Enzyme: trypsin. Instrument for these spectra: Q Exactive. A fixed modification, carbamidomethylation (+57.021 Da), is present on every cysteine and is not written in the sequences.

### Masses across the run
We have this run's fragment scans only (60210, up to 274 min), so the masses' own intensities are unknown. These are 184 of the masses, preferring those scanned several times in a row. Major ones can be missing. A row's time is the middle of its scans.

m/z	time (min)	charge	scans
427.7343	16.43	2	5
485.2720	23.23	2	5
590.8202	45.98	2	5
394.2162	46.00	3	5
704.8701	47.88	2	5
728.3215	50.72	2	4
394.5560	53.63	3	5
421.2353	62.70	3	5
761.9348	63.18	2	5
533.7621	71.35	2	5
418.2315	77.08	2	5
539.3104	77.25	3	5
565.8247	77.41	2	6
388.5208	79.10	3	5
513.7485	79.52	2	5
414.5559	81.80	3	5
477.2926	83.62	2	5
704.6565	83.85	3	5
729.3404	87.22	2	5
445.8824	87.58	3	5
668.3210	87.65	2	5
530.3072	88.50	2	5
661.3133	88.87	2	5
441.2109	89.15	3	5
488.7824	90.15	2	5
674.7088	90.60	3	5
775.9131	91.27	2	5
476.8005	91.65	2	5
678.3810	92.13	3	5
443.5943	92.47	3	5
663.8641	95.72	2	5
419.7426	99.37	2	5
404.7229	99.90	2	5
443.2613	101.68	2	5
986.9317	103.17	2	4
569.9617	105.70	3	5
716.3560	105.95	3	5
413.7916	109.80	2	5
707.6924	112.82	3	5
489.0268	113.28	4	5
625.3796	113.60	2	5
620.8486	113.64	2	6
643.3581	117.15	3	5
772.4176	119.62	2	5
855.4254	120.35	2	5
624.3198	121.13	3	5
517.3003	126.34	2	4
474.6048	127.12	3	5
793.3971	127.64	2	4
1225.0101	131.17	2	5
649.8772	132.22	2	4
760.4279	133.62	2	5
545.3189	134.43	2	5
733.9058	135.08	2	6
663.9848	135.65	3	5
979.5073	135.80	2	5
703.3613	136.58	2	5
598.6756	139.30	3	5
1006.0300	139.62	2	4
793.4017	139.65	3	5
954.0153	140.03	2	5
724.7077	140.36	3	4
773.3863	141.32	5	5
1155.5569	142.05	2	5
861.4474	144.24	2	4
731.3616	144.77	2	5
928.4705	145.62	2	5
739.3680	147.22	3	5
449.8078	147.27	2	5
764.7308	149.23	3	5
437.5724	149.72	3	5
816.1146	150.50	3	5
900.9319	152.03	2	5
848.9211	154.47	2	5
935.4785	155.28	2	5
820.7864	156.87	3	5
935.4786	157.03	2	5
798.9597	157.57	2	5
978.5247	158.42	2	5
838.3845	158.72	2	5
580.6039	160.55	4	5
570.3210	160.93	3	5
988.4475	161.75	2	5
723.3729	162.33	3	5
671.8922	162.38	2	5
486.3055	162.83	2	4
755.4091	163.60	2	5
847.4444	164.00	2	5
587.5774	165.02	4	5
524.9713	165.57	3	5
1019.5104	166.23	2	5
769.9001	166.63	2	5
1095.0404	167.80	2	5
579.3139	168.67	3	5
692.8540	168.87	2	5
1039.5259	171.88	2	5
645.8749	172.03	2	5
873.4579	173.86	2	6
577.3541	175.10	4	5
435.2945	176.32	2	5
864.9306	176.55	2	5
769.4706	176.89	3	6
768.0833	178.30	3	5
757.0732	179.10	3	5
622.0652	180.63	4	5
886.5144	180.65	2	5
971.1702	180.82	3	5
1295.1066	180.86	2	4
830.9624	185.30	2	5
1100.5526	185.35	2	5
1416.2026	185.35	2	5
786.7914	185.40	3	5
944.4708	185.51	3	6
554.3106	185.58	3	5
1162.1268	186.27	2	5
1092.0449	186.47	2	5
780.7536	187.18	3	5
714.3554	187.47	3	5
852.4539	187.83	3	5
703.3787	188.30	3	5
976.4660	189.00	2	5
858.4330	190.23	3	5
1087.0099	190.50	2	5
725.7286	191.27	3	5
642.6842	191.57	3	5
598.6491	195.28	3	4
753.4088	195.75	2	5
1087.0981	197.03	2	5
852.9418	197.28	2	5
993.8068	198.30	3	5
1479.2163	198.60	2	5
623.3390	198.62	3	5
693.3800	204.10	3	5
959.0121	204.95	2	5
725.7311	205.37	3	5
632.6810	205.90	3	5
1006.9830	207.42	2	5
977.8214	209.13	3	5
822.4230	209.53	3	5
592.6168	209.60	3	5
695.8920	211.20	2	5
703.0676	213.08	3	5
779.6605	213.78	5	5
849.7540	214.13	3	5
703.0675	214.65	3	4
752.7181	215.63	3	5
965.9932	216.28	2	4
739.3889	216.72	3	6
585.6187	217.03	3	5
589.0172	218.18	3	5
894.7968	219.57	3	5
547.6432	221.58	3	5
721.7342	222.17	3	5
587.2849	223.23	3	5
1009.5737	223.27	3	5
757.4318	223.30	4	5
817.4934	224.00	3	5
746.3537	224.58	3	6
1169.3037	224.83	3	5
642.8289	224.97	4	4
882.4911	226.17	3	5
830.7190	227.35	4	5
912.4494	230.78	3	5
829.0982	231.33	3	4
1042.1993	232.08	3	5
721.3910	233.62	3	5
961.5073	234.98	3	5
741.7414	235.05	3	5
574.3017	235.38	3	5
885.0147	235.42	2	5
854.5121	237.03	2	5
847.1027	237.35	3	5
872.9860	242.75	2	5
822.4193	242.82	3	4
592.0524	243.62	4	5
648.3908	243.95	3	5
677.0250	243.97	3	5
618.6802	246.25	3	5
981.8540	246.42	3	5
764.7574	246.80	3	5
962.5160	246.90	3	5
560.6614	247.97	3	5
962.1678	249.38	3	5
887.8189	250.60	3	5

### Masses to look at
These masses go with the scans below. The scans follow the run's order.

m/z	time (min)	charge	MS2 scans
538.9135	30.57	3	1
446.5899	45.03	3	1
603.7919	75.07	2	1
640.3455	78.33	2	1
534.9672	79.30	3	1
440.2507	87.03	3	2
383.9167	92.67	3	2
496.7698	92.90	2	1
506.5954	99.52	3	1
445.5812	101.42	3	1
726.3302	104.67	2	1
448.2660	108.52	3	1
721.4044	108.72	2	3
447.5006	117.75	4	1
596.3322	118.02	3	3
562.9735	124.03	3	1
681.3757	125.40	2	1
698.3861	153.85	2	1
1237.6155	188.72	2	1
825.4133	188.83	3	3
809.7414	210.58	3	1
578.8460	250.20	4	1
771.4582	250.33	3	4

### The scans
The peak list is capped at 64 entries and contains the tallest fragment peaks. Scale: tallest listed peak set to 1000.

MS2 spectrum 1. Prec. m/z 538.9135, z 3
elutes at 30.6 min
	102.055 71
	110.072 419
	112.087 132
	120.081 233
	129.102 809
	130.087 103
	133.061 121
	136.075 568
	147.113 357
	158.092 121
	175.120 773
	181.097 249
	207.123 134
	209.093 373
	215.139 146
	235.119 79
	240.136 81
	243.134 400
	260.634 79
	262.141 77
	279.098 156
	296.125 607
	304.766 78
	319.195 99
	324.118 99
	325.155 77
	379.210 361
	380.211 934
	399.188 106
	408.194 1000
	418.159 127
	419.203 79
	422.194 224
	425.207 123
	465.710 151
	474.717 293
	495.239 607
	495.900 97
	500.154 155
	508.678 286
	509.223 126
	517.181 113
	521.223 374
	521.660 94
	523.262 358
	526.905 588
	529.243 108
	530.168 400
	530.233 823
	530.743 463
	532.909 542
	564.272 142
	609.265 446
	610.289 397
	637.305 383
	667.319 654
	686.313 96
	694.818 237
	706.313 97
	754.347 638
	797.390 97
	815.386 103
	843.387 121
Assignment: EPDERPHSGSGSGFR
P(correct): 0.99
Runners-up: none
Marked peaks: 102.06 a1+, 110.07 Imm-H, 112.09 Imm-R-NH3, 120.08 Imm-F, 158.09 y1-NH3+, 175.12 y1+, 209.09 b2-H2O+, 324.12 b3-H2O+, 325.16 y7-H2O++, 379.21 y3+, 422.19 b7-H2O++, 425.21 y12+++, 465.71 b8-H2O++, 474.72 b8++, 495.90 y14+++, 523.26 y5+, 532.91 parent-H2O+++, 564.27 y11-NH3++, 609.27 b5-H2O+, 610.29 y6+, 637.31 y12++, 667.32 y7+, 686.31 y13-NH3++, 694.82 y13++, 706.31 b6-H2O+, 754.35 y8+, 843.39 b7-H2O+

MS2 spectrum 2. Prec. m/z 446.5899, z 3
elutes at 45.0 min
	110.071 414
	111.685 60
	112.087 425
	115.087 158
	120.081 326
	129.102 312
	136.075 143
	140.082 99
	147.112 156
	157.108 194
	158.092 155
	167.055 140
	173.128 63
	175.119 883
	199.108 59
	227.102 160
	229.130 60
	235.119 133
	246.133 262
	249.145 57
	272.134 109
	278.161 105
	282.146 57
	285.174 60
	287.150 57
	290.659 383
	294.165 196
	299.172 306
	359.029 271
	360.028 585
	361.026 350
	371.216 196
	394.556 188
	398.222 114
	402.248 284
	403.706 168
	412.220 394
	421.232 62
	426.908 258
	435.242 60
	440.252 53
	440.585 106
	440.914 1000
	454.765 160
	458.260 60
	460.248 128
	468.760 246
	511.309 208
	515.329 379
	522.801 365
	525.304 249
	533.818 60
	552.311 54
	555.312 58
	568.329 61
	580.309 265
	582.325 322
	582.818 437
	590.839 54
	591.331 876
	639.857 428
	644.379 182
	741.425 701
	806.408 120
Assignment: RHFRPELLNR
P(correct): 0.99
Runners-up: none
Marked peaks: 110.07 Imm-H, 112.09 Imm-R-NH3, 120.08 Imm-F, 157.11 y1-H2O+, 158.09 y1-NH3+, 175.12 y1+, 199.11 internal-PE-CO, 227.10 internal-PE, 272.13 y2-NH3+, 290.66 b4-NH3++, 294.17 b2+, 299.17 b4++, 371.22 y6++, 394.56 y9+++, 402.25 y3+, 403.71 b6-NH3++, 412.22 b6++, 440.59 parent-H2O+++, 440.91 parent-NH3+++, 460.25 b7-NH3++, 468.76 b7++, 515.33 y4+, 522.80 y8++, 525.30 b8++, 580.31 b4-NH3+, 582.33 b9++, 582.82 y9-NH3++, 591.33 y9++, 741.43 y6+, 806.41 b6-NH3+

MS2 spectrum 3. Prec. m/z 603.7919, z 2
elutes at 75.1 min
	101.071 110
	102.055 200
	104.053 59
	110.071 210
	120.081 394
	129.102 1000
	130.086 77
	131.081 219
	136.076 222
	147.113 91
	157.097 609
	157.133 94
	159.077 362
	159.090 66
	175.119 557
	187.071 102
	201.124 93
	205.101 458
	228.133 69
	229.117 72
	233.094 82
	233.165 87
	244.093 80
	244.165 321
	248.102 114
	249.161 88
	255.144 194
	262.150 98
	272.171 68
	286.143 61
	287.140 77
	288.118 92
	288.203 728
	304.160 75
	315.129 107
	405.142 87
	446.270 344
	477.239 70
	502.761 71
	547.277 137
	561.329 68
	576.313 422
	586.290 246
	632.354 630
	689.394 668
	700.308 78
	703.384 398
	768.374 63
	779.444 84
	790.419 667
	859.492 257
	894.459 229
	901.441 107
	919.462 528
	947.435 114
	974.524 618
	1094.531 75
Assignment: TGEESAWALSR
P(correct): 0.99
Runners-up: none
Marked peaks: 102.06 Imm-E, 131.08 a2+, 159.08 b2+, 159.09 Imm-W, 175.12 y1+, 262.15 y2+, 288.12 b3+, 446.27 y4+, 632.35 y5+, 703.38 y6+, 790.42 y7+, 901.44 y8-H2O+, 919.46 y8+

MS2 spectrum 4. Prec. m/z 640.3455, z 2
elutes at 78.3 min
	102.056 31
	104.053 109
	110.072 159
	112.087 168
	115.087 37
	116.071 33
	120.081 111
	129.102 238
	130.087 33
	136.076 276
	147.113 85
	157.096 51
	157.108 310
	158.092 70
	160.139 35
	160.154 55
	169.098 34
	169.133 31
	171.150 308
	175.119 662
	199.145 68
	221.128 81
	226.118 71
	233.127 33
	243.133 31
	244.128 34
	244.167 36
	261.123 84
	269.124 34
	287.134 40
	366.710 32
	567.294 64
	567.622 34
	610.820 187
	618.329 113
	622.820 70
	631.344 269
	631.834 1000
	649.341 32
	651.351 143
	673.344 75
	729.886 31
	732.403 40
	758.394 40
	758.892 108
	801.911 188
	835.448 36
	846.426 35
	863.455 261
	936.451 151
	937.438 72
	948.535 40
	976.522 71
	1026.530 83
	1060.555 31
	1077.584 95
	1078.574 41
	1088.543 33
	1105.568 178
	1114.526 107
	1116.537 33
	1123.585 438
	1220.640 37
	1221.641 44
Assignment: RPYTITMIER
P(correct): 0.99
Runners-up: none
Marked peaks: 102.06 Imm-E, 104.05 Imm-M, 112.09 Imm-R-NH3, 136.08 Imm-Y, 157.11 y1-H2O+, 158.09 y1-NH3+, 175.12 y1+, 233.13 internal-PY-CO, 243.13 internal-IE, 261.12 internal-PY, 287.13 y2-NH3+, 366.71 b6++, 631.34 b5+, 631.83 parent-NH3++, 649.34 y5+, 732.40 b6+, 835.45 a7+, 846.43 b7-NH3+, 863.46 b7+, 948.54 a8+, 976.52 b8+, 1026.53 y8+, 1077.58 a9+, 1088.54 b9-NH3+, 1105.57 b9+, 1123.59 y9+

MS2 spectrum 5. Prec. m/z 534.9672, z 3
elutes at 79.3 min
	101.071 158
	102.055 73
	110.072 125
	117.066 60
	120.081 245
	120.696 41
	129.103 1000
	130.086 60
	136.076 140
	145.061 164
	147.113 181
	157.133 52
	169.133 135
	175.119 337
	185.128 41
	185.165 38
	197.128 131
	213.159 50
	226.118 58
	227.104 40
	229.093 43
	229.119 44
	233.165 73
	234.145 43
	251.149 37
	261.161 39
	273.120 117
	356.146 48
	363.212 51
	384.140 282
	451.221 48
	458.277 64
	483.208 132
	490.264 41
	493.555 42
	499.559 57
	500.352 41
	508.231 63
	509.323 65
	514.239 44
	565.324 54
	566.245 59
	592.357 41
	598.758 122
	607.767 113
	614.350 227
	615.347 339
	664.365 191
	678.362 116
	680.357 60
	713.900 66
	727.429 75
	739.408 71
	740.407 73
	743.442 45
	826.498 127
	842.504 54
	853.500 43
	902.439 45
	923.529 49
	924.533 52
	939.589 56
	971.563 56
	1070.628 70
Assignment: SGQFIVEVKPQGVSK
P(correct): 0.99
Runners-up: none
Marked peaks: 101.07 Imm-Q, 102.06 Imm-E, 117.07 a2+, 120.08 Imm-F, 129.10 y1-H2O+, 130.09 y1-NH3+, 145.06 b2+, 147.11 y1+, 234.15 y2+, 273.12 b3+, 592.36 y11++, 615.35 y6+, 743.44 y7+, 842.50 y8+, 1070.63 y10+

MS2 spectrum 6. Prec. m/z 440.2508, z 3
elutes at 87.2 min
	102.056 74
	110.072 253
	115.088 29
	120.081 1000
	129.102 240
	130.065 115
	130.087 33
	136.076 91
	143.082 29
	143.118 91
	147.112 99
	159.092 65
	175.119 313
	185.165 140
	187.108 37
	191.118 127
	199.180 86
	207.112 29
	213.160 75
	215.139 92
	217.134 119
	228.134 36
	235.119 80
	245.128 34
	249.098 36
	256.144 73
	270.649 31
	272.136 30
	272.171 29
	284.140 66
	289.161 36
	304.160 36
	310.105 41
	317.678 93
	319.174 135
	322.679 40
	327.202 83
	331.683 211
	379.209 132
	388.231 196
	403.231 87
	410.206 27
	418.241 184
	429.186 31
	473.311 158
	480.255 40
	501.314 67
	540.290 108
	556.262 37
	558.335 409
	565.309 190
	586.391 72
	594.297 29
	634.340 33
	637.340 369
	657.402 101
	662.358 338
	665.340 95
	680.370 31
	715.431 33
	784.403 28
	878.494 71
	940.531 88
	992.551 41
Assignment: LQHPWVGIVNR
P(correct): 0.99
Runners-up: none
Marked peaks: 110.07 Imm-H, 159.09 Imm-W, 175.12 y1+, 272.14 y2-NH3+, 289.16 y2+, 327.20 internal-IVN, 379.21 b3+, 388.23 y3+, 501.31 y4+, 558.34 y5+, 657.40 y6+, 940.53 y8+

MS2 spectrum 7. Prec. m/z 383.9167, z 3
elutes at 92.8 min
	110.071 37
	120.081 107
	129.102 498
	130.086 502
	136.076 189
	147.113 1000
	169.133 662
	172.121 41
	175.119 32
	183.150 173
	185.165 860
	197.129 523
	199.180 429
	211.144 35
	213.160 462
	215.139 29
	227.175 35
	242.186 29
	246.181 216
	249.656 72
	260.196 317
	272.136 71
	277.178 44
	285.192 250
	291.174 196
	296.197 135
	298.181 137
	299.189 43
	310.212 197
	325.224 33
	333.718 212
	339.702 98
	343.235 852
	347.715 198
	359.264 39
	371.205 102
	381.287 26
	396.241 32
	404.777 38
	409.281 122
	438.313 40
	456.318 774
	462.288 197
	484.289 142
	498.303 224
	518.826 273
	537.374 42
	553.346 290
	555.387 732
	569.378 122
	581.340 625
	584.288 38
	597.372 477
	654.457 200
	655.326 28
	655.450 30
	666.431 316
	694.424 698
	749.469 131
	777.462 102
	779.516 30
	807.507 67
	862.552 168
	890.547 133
Assignment: LLDRVPIPVK
P(correct): 0.99
Runners-up: none
Marked peaks: 129.10 y1-H2O+, 130.09 y1-NH3+, 147.11 y1+, 169.13 internal-VP-CO, 172.12 y3++, 183.15 internal-PI-CO, 197.13 internal-VP, 199.18 a2+, 211.14 internal-PI, 227.18 b2+, 246.18 y2+, 249.66 b4++, 272.14 internal-DR, 299.19 b5++, 310.21 internal-VPI, 325.22 y3-H2O+, 343.24 y3+, 347.72 b6++, 371.21 internal-DRV, 404.78 y7++, 456.32 y4+, 462.29 y8++, 484.29 internal-LDRV, 498.30 b4+, 518.83 y9++, 569.38 a5+, 597.37 b5+, 666.43 a6+, 694.42 b6+, 779.52 a7+, 807.51 b7+

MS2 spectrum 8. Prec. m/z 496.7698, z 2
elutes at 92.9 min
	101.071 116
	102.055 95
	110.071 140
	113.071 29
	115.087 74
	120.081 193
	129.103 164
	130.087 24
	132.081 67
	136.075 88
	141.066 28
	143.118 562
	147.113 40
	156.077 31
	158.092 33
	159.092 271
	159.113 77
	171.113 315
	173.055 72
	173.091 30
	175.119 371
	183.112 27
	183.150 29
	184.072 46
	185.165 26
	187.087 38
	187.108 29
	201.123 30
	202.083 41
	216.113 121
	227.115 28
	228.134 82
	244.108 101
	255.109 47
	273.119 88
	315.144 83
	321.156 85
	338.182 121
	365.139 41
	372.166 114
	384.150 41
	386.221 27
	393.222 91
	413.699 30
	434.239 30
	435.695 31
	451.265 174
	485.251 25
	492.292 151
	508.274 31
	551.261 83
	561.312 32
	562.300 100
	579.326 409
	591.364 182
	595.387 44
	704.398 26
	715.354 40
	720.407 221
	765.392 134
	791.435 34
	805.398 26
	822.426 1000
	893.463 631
Assignment: VAGWQLYR
P(correct): 0.99
Runners-up: none
Marked peaks: 101.07 Imm-Q, 136.08 Imm-Y, 143.12 a2+, 158.09 y1-NH3+, 159.09 Imm-W, 171.11 b2+, 175.12 y1+, 216.11 internal-GW-CO, 228.13 b3+, 244.11 internal-GW, 315.14 internal-WQ, 321.16 y2-NH3+, 338.18 y2+, 372.17 internal-GWQ, 434.24 y3-NH3+, 451.27 y3+, 485.25 internal-GWQL, 561.31 y4-H2O+, 562.30 y4-NH3+, 579.33 y4+, 805.40 y6-NH3+, 822.43 y6+, 893.46 y7+

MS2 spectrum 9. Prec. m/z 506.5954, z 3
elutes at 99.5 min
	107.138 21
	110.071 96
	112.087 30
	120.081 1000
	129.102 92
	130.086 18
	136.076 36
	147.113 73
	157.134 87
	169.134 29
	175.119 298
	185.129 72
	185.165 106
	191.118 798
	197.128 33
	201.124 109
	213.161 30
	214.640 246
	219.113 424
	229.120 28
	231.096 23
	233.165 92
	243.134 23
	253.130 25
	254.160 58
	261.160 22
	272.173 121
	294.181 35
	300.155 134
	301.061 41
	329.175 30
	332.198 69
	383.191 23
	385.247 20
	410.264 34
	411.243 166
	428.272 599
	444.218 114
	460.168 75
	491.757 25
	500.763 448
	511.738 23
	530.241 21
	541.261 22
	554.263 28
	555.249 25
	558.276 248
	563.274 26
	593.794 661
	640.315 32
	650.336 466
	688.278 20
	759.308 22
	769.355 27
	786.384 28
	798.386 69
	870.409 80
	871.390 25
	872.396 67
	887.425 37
Assignment: AFLADLTENDPRR
P(correct): 0.99
Runners-up: none
Marked peaks: 112.09 Imm-R-NH3, 120.08 Imm-F, 157.13 internal-LA-CO, 175.12 y1+, 185.13 internal-LA, 191.12 a2+, 201.12 internal-DL-CO, 214.64 y3++, 219.11 b2+, 229.12 internal-DL, 231.10 internal-TE, 233.17 internal-FL-CO, 254.16 internal-PR, 261.16 internal-FL, 300.16 internal-LAD, 329.18 y5++, 332.20 b3+, 410.26 y3-H2O+, 411.24 y3-NH3+, 428.27 y3+, 444.22 y7++, 460.17 internal-TEND, 491.76 y8-H2O++, 500.76 y8++, 558.28 y9++, 593.79 y10++, 640.32 y5-NH3+, 650.34 y11++, 769.36 y6-NH3+, 786.38 y6+, 870.41 y7-NH3+, 887.43 y7+

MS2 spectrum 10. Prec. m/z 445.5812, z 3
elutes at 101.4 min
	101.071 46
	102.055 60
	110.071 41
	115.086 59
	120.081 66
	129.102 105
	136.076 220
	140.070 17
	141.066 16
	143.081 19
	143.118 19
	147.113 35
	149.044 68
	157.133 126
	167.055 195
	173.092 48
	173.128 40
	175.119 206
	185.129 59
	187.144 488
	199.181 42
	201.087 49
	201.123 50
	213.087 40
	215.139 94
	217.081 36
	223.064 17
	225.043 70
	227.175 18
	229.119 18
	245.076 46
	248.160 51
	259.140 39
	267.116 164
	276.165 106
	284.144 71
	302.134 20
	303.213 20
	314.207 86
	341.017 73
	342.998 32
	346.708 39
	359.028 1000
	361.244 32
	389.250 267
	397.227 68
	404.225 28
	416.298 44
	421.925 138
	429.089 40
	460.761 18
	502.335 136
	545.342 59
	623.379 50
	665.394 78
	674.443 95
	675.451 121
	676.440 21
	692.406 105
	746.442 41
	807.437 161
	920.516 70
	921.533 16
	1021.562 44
Assignment: LAETLDFEIKR
P(correct): 0.99
Runners-up: none
Marked peaks: 102.06 Imm-E, 120.08 Imm-F, 157.13 a2+, 175.12 y1+, 185.13 b2+, 303.21 y2+, 346.71 y5++, 404.23 y6++, 416.30 y3+, 460.76 y7++, 545.34 y4+, 692.41 y5+, 807.44 y6+, 920.52 y7+, 1021.56 y8+

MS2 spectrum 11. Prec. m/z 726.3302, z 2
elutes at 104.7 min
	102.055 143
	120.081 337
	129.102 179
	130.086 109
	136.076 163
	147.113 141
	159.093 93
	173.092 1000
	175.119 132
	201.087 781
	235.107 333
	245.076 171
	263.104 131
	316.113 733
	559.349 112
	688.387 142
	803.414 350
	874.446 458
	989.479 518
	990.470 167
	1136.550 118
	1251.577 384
Assignment: AEDFDADEGELLK
P(correct): 0.99
Runners-up: none
Marked peaks: 102.06 Imm-E, 120.08 Imm-F, 129.10 y1-H2O+, 130.09 y1-NH3+, 147.11 y1+, 173.09 a2+, 201.09 b2+, 235.11 internal-DF-CO, 245.08 internal-ED, 263.10 internal-DF, 316.11 b3+, 559.35 y5+, 688.39 y6+, 803.41 y7+, 874.45 y8+, 989.48 y9+, 1136.55 y10+, 1251.58 y11+

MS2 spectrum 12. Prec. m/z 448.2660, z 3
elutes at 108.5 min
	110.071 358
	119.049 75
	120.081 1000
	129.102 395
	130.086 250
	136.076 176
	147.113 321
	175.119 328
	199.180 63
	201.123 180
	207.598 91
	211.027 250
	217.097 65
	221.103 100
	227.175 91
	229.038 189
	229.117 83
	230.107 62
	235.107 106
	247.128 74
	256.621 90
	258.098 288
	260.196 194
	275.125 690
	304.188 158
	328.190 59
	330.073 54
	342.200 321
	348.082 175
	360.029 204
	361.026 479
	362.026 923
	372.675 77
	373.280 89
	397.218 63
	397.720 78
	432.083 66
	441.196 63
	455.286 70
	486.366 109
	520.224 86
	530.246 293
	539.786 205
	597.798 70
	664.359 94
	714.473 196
Assignment: HHPSAVDLLLIK
P(correct): 0.99
Runners-up: none
Marked peaks: 110.07 Imm-H, 129.10 y1-H2O+, 130.09 y1-NH3+, 147.11 y1+, 221.10 b4-H2O++, 230.11 b4++, 247.13 a2+, 256.62 b5-H2O++, 260.20 y2+, 275.13 b2+, 342.20 internal-DLL, 372.68 b7++, 373.28 y3+, 441.20 b4-H2O+, 455.29 internal-DLLL, 486.37 y4+, 530.25 b5+, 714.47 y6+

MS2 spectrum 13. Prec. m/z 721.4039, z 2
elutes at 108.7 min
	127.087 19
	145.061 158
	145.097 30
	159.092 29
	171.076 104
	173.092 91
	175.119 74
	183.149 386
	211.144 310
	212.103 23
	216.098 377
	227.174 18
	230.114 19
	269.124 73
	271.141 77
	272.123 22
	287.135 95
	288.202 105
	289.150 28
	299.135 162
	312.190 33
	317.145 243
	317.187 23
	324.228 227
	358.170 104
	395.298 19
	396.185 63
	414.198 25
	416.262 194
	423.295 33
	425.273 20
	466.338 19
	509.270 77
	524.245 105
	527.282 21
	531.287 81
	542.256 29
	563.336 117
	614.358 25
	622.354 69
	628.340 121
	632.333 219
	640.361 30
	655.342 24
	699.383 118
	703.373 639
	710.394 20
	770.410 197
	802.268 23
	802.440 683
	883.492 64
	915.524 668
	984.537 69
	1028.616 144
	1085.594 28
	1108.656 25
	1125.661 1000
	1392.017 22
Assignment: SGATPILVATDVAAR
P(correct): 0.99
Runners-up: none
Marked peaks: 145.06 b2+, 145.10 internal-AT-CO, 173.09 internal-AT, 175.12 y1+, 183.15 internal-PI-CO, 211.14 internal-PI, 212.10 internal-GAT-H2O, 216.10 b3+, 227.17 internal-IL, 230.11 internal-GAT, 289.15 a4+, 299.14 b4-H2O+, 312.19 internal-TPI, 317.15 b4+, 324.23 internal-PIL, 396.19 b5-H2O+, 414.20 b5+, 416.26 y4+, 423.30 internal-PILV, 425.27 internal-TPIL, 509.27 b6-H2O+, 527.28 b6+, 531.29 y5+, 563.34 y11++, 622.35 b7-H2O+, 632.33 y6+, 640.36 b7+, 703.37 y7+, 802.44 y8+, 915.52 y9+, 1028.62 y10+, 1125.66 y11+

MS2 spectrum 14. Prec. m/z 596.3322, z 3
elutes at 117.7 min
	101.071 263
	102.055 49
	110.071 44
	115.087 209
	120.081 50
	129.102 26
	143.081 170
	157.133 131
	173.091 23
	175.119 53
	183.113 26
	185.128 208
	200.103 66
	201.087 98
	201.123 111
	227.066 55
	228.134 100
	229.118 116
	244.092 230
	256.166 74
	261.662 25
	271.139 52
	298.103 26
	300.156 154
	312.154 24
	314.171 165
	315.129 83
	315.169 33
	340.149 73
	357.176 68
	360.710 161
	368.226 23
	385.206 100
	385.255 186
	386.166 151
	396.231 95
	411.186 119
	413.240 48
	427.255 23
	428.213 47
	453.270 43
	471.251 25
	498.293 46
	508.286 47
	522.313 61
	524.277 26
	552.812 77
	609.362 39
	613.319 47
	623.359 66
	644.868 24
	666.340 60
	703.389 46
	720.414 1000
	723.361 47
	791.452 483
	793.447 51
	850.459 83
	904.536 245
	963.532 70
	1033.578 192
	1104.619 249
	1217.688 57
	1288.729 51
Assignment: AAQDIALAELAPTHPIR
P(correct): 0.99
Runners-up: none
Marked peaks: 101.07 Imm-Q, 102.06 Imm-E, 110.07 Imm-H, 115.09 a2+, 143.08 b2+, 157.13 internal-IA-CO, 173.09 internal-AE-CO, 175.12 y1+, 185.13 internal-IA, 200.10 internal-AQ, 201.09 internal-AE, 201.12 internal-DI-CO, 229.12 internal-DI, 244.09 internal-QD, 256.17 internal-ALA, 261.66 y4++, 271.14 b3+, 300.16 internal-DIA, 314.17 internal-LAE, 315.13 internal-AQD, 357.18 internal-QDI, 360.71 y6++, 368.23 y3-NH3+, 385.21 internal-ALAE, 385.26 y3+, 386.17 b4+, 396.23 y7++, 413.24 internal-DIAL, 427.26 internal-LAEL, 428.21 internal-AQDI, 508.29 y9-H2O++, 522.31 y4+, 552.81 y10++, 609.36 y11++, 623.36 y5+, 644.87 y12++, 666.34 b7-NH3+, 703.39 y6-NH3+, 720.41 y6+, 791.45 y7+, 904.54 y8+, 1033.58 y9+, 1104.62 y10+, 1217.69 y11+, 1288.73 y12+

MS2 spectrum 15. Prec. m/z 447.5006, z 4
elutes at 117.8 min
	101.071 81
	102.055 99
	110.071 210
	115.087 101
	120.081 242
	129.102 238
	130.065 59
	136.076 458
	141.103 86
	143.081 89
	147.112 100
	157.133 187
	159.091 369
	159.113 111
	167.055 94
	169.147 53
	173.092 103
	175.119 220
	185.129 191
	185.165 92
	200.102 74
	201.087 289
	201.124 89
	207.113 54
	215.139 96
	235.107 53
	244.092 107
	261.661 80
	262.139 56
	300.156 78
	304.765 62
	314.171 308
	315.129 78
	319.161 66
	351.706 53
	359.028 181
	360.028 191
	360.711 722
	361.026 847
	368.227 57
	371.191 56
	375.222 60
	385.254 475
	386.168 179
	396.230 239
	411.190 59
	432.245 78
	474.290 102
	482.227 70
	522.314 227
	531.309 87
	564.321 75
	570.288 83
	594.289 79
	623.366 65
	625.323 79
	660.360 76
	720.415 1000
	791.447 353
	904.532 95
The same neutral mass as scan 14, at another charge and at about the same time. Shared peaks include that scan's y4+, y4++, y5+, y6+, y6++, y7+, y7++ and y8+.
Assignment: AAQDIALAELAPTHPIR
P(correct): 0.99
Runners-up: none
Marked peaks: 101.07 Imm-Q, 102.06 Imm-E, 110.07 Imm-H, 115.09 a2+, 143.08 b2+, 157.13 internal-IA-CO, 173.09 internal-AE-CO, 175.12 y1+, 185.13 internal-IA, 200.10 internal-AQ, 201.09 internal-AE, 244.09 internal-QD, 261.66 y4++, 300.16 internal-DIA, 314.17 internal-LAE, 315.13 internal-AQD, 351.71 y6-H2O++, 360.71 y6++, 368.23 y3-NH3+, 385.25 y3+, 386.17 b4+, 396.23 y7++, 482.23 b5-NH3+, 522.31 y4+, 570.29 b6+, 623.37 y5+, 720.42 y6+, 791.45 y7+, 904.53 y8+

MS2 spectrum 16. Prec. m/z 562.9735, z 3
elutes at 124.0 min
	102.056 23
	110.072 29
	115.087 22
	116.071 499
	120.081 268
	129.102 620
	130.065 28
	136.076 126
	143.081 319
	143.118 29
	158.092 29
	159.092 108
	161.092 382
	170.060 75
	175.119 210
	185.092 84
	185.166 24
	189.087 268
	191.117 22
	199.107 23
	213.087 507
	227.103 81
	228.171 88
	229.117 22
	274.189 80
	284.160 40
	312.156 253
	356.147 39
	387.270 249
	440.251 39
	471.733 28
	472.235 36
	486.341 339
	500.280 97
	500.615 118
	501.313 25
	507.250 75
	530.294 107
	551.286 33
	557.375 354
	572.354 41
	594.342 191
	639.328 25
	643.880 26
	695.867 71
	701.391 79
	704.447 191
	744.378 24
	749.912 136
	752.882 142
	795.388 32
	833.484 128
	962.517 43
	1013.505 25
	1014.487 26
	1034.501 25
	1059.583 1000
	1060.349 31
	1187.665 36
Assignment: STPDVKPEEFAVLVR
P(correct): 0.99
Runners-up: none
Marked peaks: 102.06 Imm-E, 120.08 Imm-F, 158.09 y1-NH3+, 161.09 a2+, 175.12 y1+, 185.09 internal-PD-CO, 189.09 b2+, 199.11 internal-TP, 213.09 internal-PD, 227.10 internal-PE, 228.17 internal-VK, 274.19 y2+, 312.16 internal-PDV, 356.15 internal-PEE, 387.27 y3+, 440.25 internal-PDVK, 486.34 y4+, 500.28 y13+++, 500.62 y13+++ 13C, 530.29 y9++, 557.38 y5+, 594.34 y10++, 643.88 y11++, 701.39 y12++, 704.45 y6+, 749.91 y13++, 833.48 y7+, 962.52 y8+, 1059.58 y9+, 1187.67 y10+

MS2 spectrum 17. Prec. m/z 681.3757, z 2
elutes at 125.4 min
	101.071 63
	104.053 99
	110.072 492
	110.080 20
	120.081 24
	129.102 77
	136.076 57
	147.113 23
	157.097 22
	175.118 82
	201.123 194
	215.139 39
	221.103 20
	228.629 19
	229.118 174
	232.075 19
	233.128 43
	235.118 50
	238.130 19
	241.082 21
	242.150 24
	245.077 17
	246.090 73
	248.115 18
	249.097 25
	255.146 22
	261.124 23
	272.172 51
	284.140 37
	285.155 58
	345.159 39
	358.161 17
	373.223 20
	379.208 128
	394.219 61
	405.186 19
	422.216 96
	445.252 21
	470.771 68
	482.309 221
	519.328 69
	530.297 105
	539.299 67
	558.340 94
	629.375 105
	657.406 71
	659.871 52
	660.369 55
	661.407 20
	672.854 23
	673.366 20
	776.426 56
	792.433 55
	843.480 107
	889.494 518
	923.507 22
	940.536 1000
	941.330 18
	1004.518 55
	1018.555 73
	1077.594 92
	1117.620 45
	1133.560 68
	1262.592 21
Against scan 6, the neutral mass is about 43.01 Da heavier. Shared peaks include scan 6's y1+, y5+, y6+ and y8+. Moved by the same mass: scan 6's b3+ to 422.22.
Assignment: [Carbamyl]-LQHPWVGIVNR
P(correct): 0.80
Runners-up: none
Marked peaks: 101.07 Imm-Q, 110.07 Imm-H, 129.10 a1+, 157.10 b1+, 175.12 y1+, 235.12 internal-HP, 284.14 internal-PW, 285.16 b2+, 394.22 a3+, 405.19 b3-NH3+, 422.22 b3+, 470.77 y8++, 539.30 y9++, 558.34 y5+, 657.41 y6+, 672.85 parent-NH3++, 843.48 y7+, 923.51 y8-NH3+, 940.54 y8+, 1077.59 y9+

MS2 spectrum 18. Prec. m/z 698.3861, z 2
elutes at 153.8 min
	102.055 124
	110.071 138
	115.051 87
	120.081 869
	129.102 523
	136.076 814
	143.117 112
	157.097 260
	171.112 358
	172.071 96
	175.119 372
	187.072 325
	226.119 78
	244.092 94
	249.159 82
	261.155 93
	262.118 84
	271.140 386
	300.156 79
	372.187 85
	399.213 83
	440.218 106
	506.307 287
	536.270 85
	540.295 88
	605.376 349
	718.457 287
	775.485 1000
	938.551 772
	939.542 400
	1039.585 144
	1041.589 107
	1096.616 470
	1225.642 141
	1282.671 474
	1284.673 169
Assignment: IGEGTYGLVFLAR
P(correct): 0.99
Runners-up: none
Marked peaks: 102.06 Imm-E, 120.08 Imm-F, 136.08 Imm-Y, 143.12 a2+, 171.11 b2+, 175.12 y1+, 187.07 internal-GE, 244.09 internal-GEG, 300.16 b3+, 440.22 b5-H2O+, 506.31 y4+, 540.30 y10-NH3++, 605.38 y5+, 718.46 y6+, 775.49 y7+, 938.55 y8+, 1039.59 y9+, 1096.62 y10+, 1225.64 y11+, 1282.67 y12+

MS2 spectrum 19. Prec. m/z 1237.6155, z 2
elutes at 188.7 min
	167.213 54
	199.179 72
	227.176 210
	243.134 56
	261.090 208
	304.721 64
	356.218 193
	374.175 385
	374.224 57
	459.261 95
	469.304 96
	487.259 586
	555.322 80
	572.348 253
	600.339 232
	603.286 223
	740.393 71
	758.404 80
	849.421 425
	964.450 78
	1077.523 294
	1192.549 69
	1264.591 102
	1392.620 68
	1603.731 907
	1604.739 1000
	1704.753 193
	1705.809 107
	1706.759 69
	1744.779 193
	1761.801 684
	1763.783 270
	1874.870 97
Assignment: LLMELIGTPNEADLDFVNENAR
P(correct): 0.98
Runners-up: none
Marked peaks: 199.18 a2+, 227.18 b2+, 243.13 internal-EL, 261.09 internal-ME, 356.22 internal-ELI, 374.18 internal-LME, 459.26 a4+, 487.26 b4+, 572.35 a5+, 600.34 b5+, 603.29 y5+, 849.42 y7+, 964.45 y8+, 1077.52 y9+, 1192.55 y10+, 1392.62 y12+, 1603.73 y14+, 1604.74 y14+ 13C, 1704.75 y15+, 1744.78 y16-NH3+, 1761.80 y16+, 1874.87 y17+

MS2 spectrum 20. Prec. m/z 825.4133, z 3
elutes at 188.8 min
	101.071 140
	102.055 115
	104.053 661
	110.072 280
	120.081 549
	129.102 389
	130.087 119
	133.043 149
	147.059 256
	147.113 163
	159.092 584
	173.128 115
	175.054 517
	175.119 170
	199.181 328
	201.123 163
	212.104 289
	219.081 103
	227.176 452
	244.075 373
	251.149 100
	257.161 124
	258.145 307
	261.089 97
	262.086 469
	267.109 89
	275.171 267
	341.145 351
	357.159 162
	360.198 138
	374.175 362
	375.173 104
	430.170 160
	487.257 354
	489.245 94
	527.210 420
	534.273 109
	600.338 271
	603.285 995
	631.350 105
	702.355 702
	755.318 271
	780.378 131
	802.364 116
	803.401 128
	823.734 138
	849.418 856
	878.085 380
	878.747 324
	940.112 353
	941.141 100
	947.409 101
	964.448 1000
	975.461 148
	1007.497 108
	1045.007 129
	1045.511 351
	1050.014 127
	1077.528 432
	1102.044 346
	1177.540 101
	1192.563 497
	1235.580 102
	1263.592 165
Same neutral mass as scan 19, in a different charge state and at about the same time. The peaks in common include that scan's b2+, b4+, b5+, y5+, y7+, y8+, y9+ and y10+.
Assignment: LLMELIGTPNEADLDFVNENAR
P(correct): 0.99
Runners-up: none
Marked peaks: 102.06 Imm-E, 104.05 Imm-M, 120.08 Imm-F, 175.12 y1+, 199.18 a2+, 212.10 internal-PN, 227.18 b2+, 261.09 internal-ME, 341.15 internal-PNE, 360.20 y3+, 374.18 internal-LME, 487.26 b4+, 489.25 y4+, 527.21 internal-PNEAD, 600.34 b5+, 603.29 y5+, 702.36 y6+, 802.36 y14++, 849.42 y7+, 947.41 y8-NH3+, 964.45 y8+, 1050.01 y19-H2O++, 1077.53 y9+, 1192.56 y10+, 1263.59 y11+

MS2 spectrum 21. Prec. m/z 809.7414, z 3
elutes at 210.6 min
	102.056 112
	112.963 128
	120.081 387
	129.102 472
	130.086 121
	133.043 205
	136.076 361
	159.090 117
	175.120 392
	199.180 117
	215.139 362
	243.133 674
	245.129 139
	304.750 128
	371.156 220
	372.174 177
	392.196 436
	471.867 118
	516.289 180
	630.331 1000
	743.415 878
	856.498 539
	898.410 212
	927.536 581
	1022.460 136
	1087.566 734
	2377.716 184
Assignment: LEEPASDVGLESLCALINNNLR
P(correct): 0.90
Runners-up: none
Marked peaks: 102.06 Imm-E, 133.04 Imm-C(cam), 175.12 y1+, 215.14 a2+, 243.13 b2+, 371.16 internal-PASD, 372.17 b3+, 516.29 y4+, 630.33 y5+, 743.42 y6+, 856.50 y7+, 898.41 b9+, 927.54 y8+, 1087.57 y9+

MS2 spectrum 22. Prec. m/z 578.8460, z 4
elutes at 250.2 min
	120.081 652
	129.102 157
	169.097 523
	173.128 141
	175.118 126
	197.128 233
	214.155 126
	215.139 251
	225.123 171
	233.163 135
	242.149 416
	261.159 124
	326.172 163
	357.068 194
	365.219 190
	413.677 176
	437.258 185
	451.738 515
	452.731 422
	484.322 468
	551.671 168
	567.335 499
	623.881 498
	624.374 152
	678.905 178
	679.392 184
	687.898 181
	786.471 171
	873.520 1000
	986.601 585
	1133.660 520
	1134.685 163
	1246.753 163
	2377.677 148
Assignment: ELTPAITVLQLFLSSSKPVLR
P(correct): 0.90
Runners-up: none
Marked peaks: 120.08 Imm-F, 169.10 internal-PA, 175.12 y1+, 197.13 internal-PV, 214.16 internal-LQ-CO, 215.14 a2+, 225.12 b2-H2O+, 233.16 internal-LF-CO, 242.15 internal-LQ, 261.16 internal-LF, 326.17 b3-H2O+, 437.26 y8++, 484.32 y4+, 567.34 y10++, 623.88 y11++, 678.91 y12-H2O++, 679.39 y12-NH3++, 687.90 y12++, 786.47 y7+, 873.52 y8+, 986.60 y9+, 1133.66 y10+, 1246.75 y11+

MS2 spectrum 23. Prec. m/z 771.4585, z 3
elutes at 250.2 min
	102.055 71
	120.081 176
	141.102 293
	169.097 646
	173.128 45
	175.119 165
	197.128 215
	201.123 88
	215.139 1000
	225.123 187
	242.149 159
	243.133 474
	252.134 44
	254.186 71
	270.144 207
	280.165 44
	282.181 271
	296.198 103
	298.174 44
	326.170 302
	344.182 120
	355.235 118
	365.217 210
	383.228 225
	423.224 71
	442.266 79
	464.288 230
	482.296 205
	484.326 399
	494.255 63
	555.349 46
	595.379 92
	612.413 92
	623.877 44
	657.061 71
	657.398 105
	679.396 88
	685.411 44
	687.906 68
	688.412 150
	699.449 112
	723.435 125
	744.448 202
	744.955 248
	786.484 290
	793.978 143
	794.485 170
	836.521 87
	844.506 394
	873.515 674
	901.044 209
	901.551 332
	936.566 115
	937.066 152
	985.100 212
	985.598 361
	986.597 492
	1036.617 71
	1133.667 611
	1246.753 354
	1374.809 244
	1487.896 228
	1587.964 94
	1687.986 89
Same neutral mass as scan 22, in a different charge state and at about the same time. Recurring here: scan 22's y4+, y7+, y8+, y9+, y10+, y11+, y11++ and y12++.
Assignment: ELTPAITVLQLFLSSSKPVLR
P(correct): 0.99
Runners-up: none
Marked peaks: 102.06 a1+, 120.08 Imm-F, 141.10 internal-PA-CO, 169.10 internal-PA, 173.13 internal-TV-CO, 175.12 y1+, 197.13 internal-PV, 201.12 internal-TV, 215.14 a2+, 225.12 b2-H2O+, 242.15 internal-LQ, 243.13 b2+, 252.13 internal-TPA-H2O, 270.14 internal-TPA, 282.18 internal-PAI, 326.17 b3-H2O+, 344.18 b3+, 355.24 internal-LQL, 383.23 internal-LTPA, 423.22 b4-H2O+, 442.27 internal-TVLQ, 482.30 internal-PAITV, 484.33 y4+, 494.26 b5-H2O+, 595.38 internal-PAITVL, 612.41 y5+, 623.88 y11++, 657.06 y18+++, 657.40 y18+++ 13C, 679.40 y12-NH3++, 687.91 y12++, 699.45 y6+, 744.45 y13++, 744.96 y13++ 13C, 786.48 y7+, 793.98 y14++, 794.49 y14++ 13C, 844.51 y15++, 873.52 y8+, 901.04 y16++, 901.55 y16++ 13C, 936.57 y17++, 937.07 y17++ 13C, 985.10 y18++, 985.60 y18++ 13C, 986.60 y9+, 1133.67 y10+, 1246.75 y11+, 1374.81 y12+, 1487.90 y13+, 1687.99 y15+

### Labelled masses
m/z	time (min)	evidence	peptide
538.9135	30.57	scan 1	EPDERPHSGSGSGFR
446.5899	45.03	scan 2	RHFRPELLNR
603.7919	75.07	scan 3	TGEESAWALSR
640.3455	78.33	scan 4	RPYTITMIER
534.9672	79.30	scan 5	SGQFIVEVKPQGVSK
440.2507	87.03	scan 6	LQHPWVGIVNR
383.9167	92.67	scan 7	LLDRVPIPVK
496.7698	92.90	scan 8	VAGWQLYR
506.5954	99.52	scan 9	AFLADLTENDPRR
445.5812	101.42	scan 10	LAETLDFEIKR
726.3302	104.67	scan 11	AEDFDADEGELLK
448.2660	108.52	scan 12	HHPSAVDLLLIK
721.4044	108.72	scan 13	SGATPILVATDVAAR
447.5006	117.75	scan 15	AAQDIALAELAPTHPIR
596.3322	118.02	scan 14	AAQDIALAELAPTHPIR
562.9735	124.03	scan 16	STPDVKPEEFAVLVR
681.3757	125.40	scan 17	[Carbamyl]-LQHPWVGIVNR (uncertain)
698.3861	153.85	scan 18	IGEGTYGLVFLAR
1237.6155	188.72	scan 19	LLMELIGTPNEADLDFVNENAR
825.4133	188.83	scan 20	LLMELIGTPNEADLDFVNENAR
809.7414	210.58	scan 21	LEEPASDVGLESLCALINNNLR
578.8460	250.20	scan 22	ELTPAITVLQLFLSSSKPVLR
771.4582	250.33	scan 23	ELTPAITVLQLFLSSSKPVLR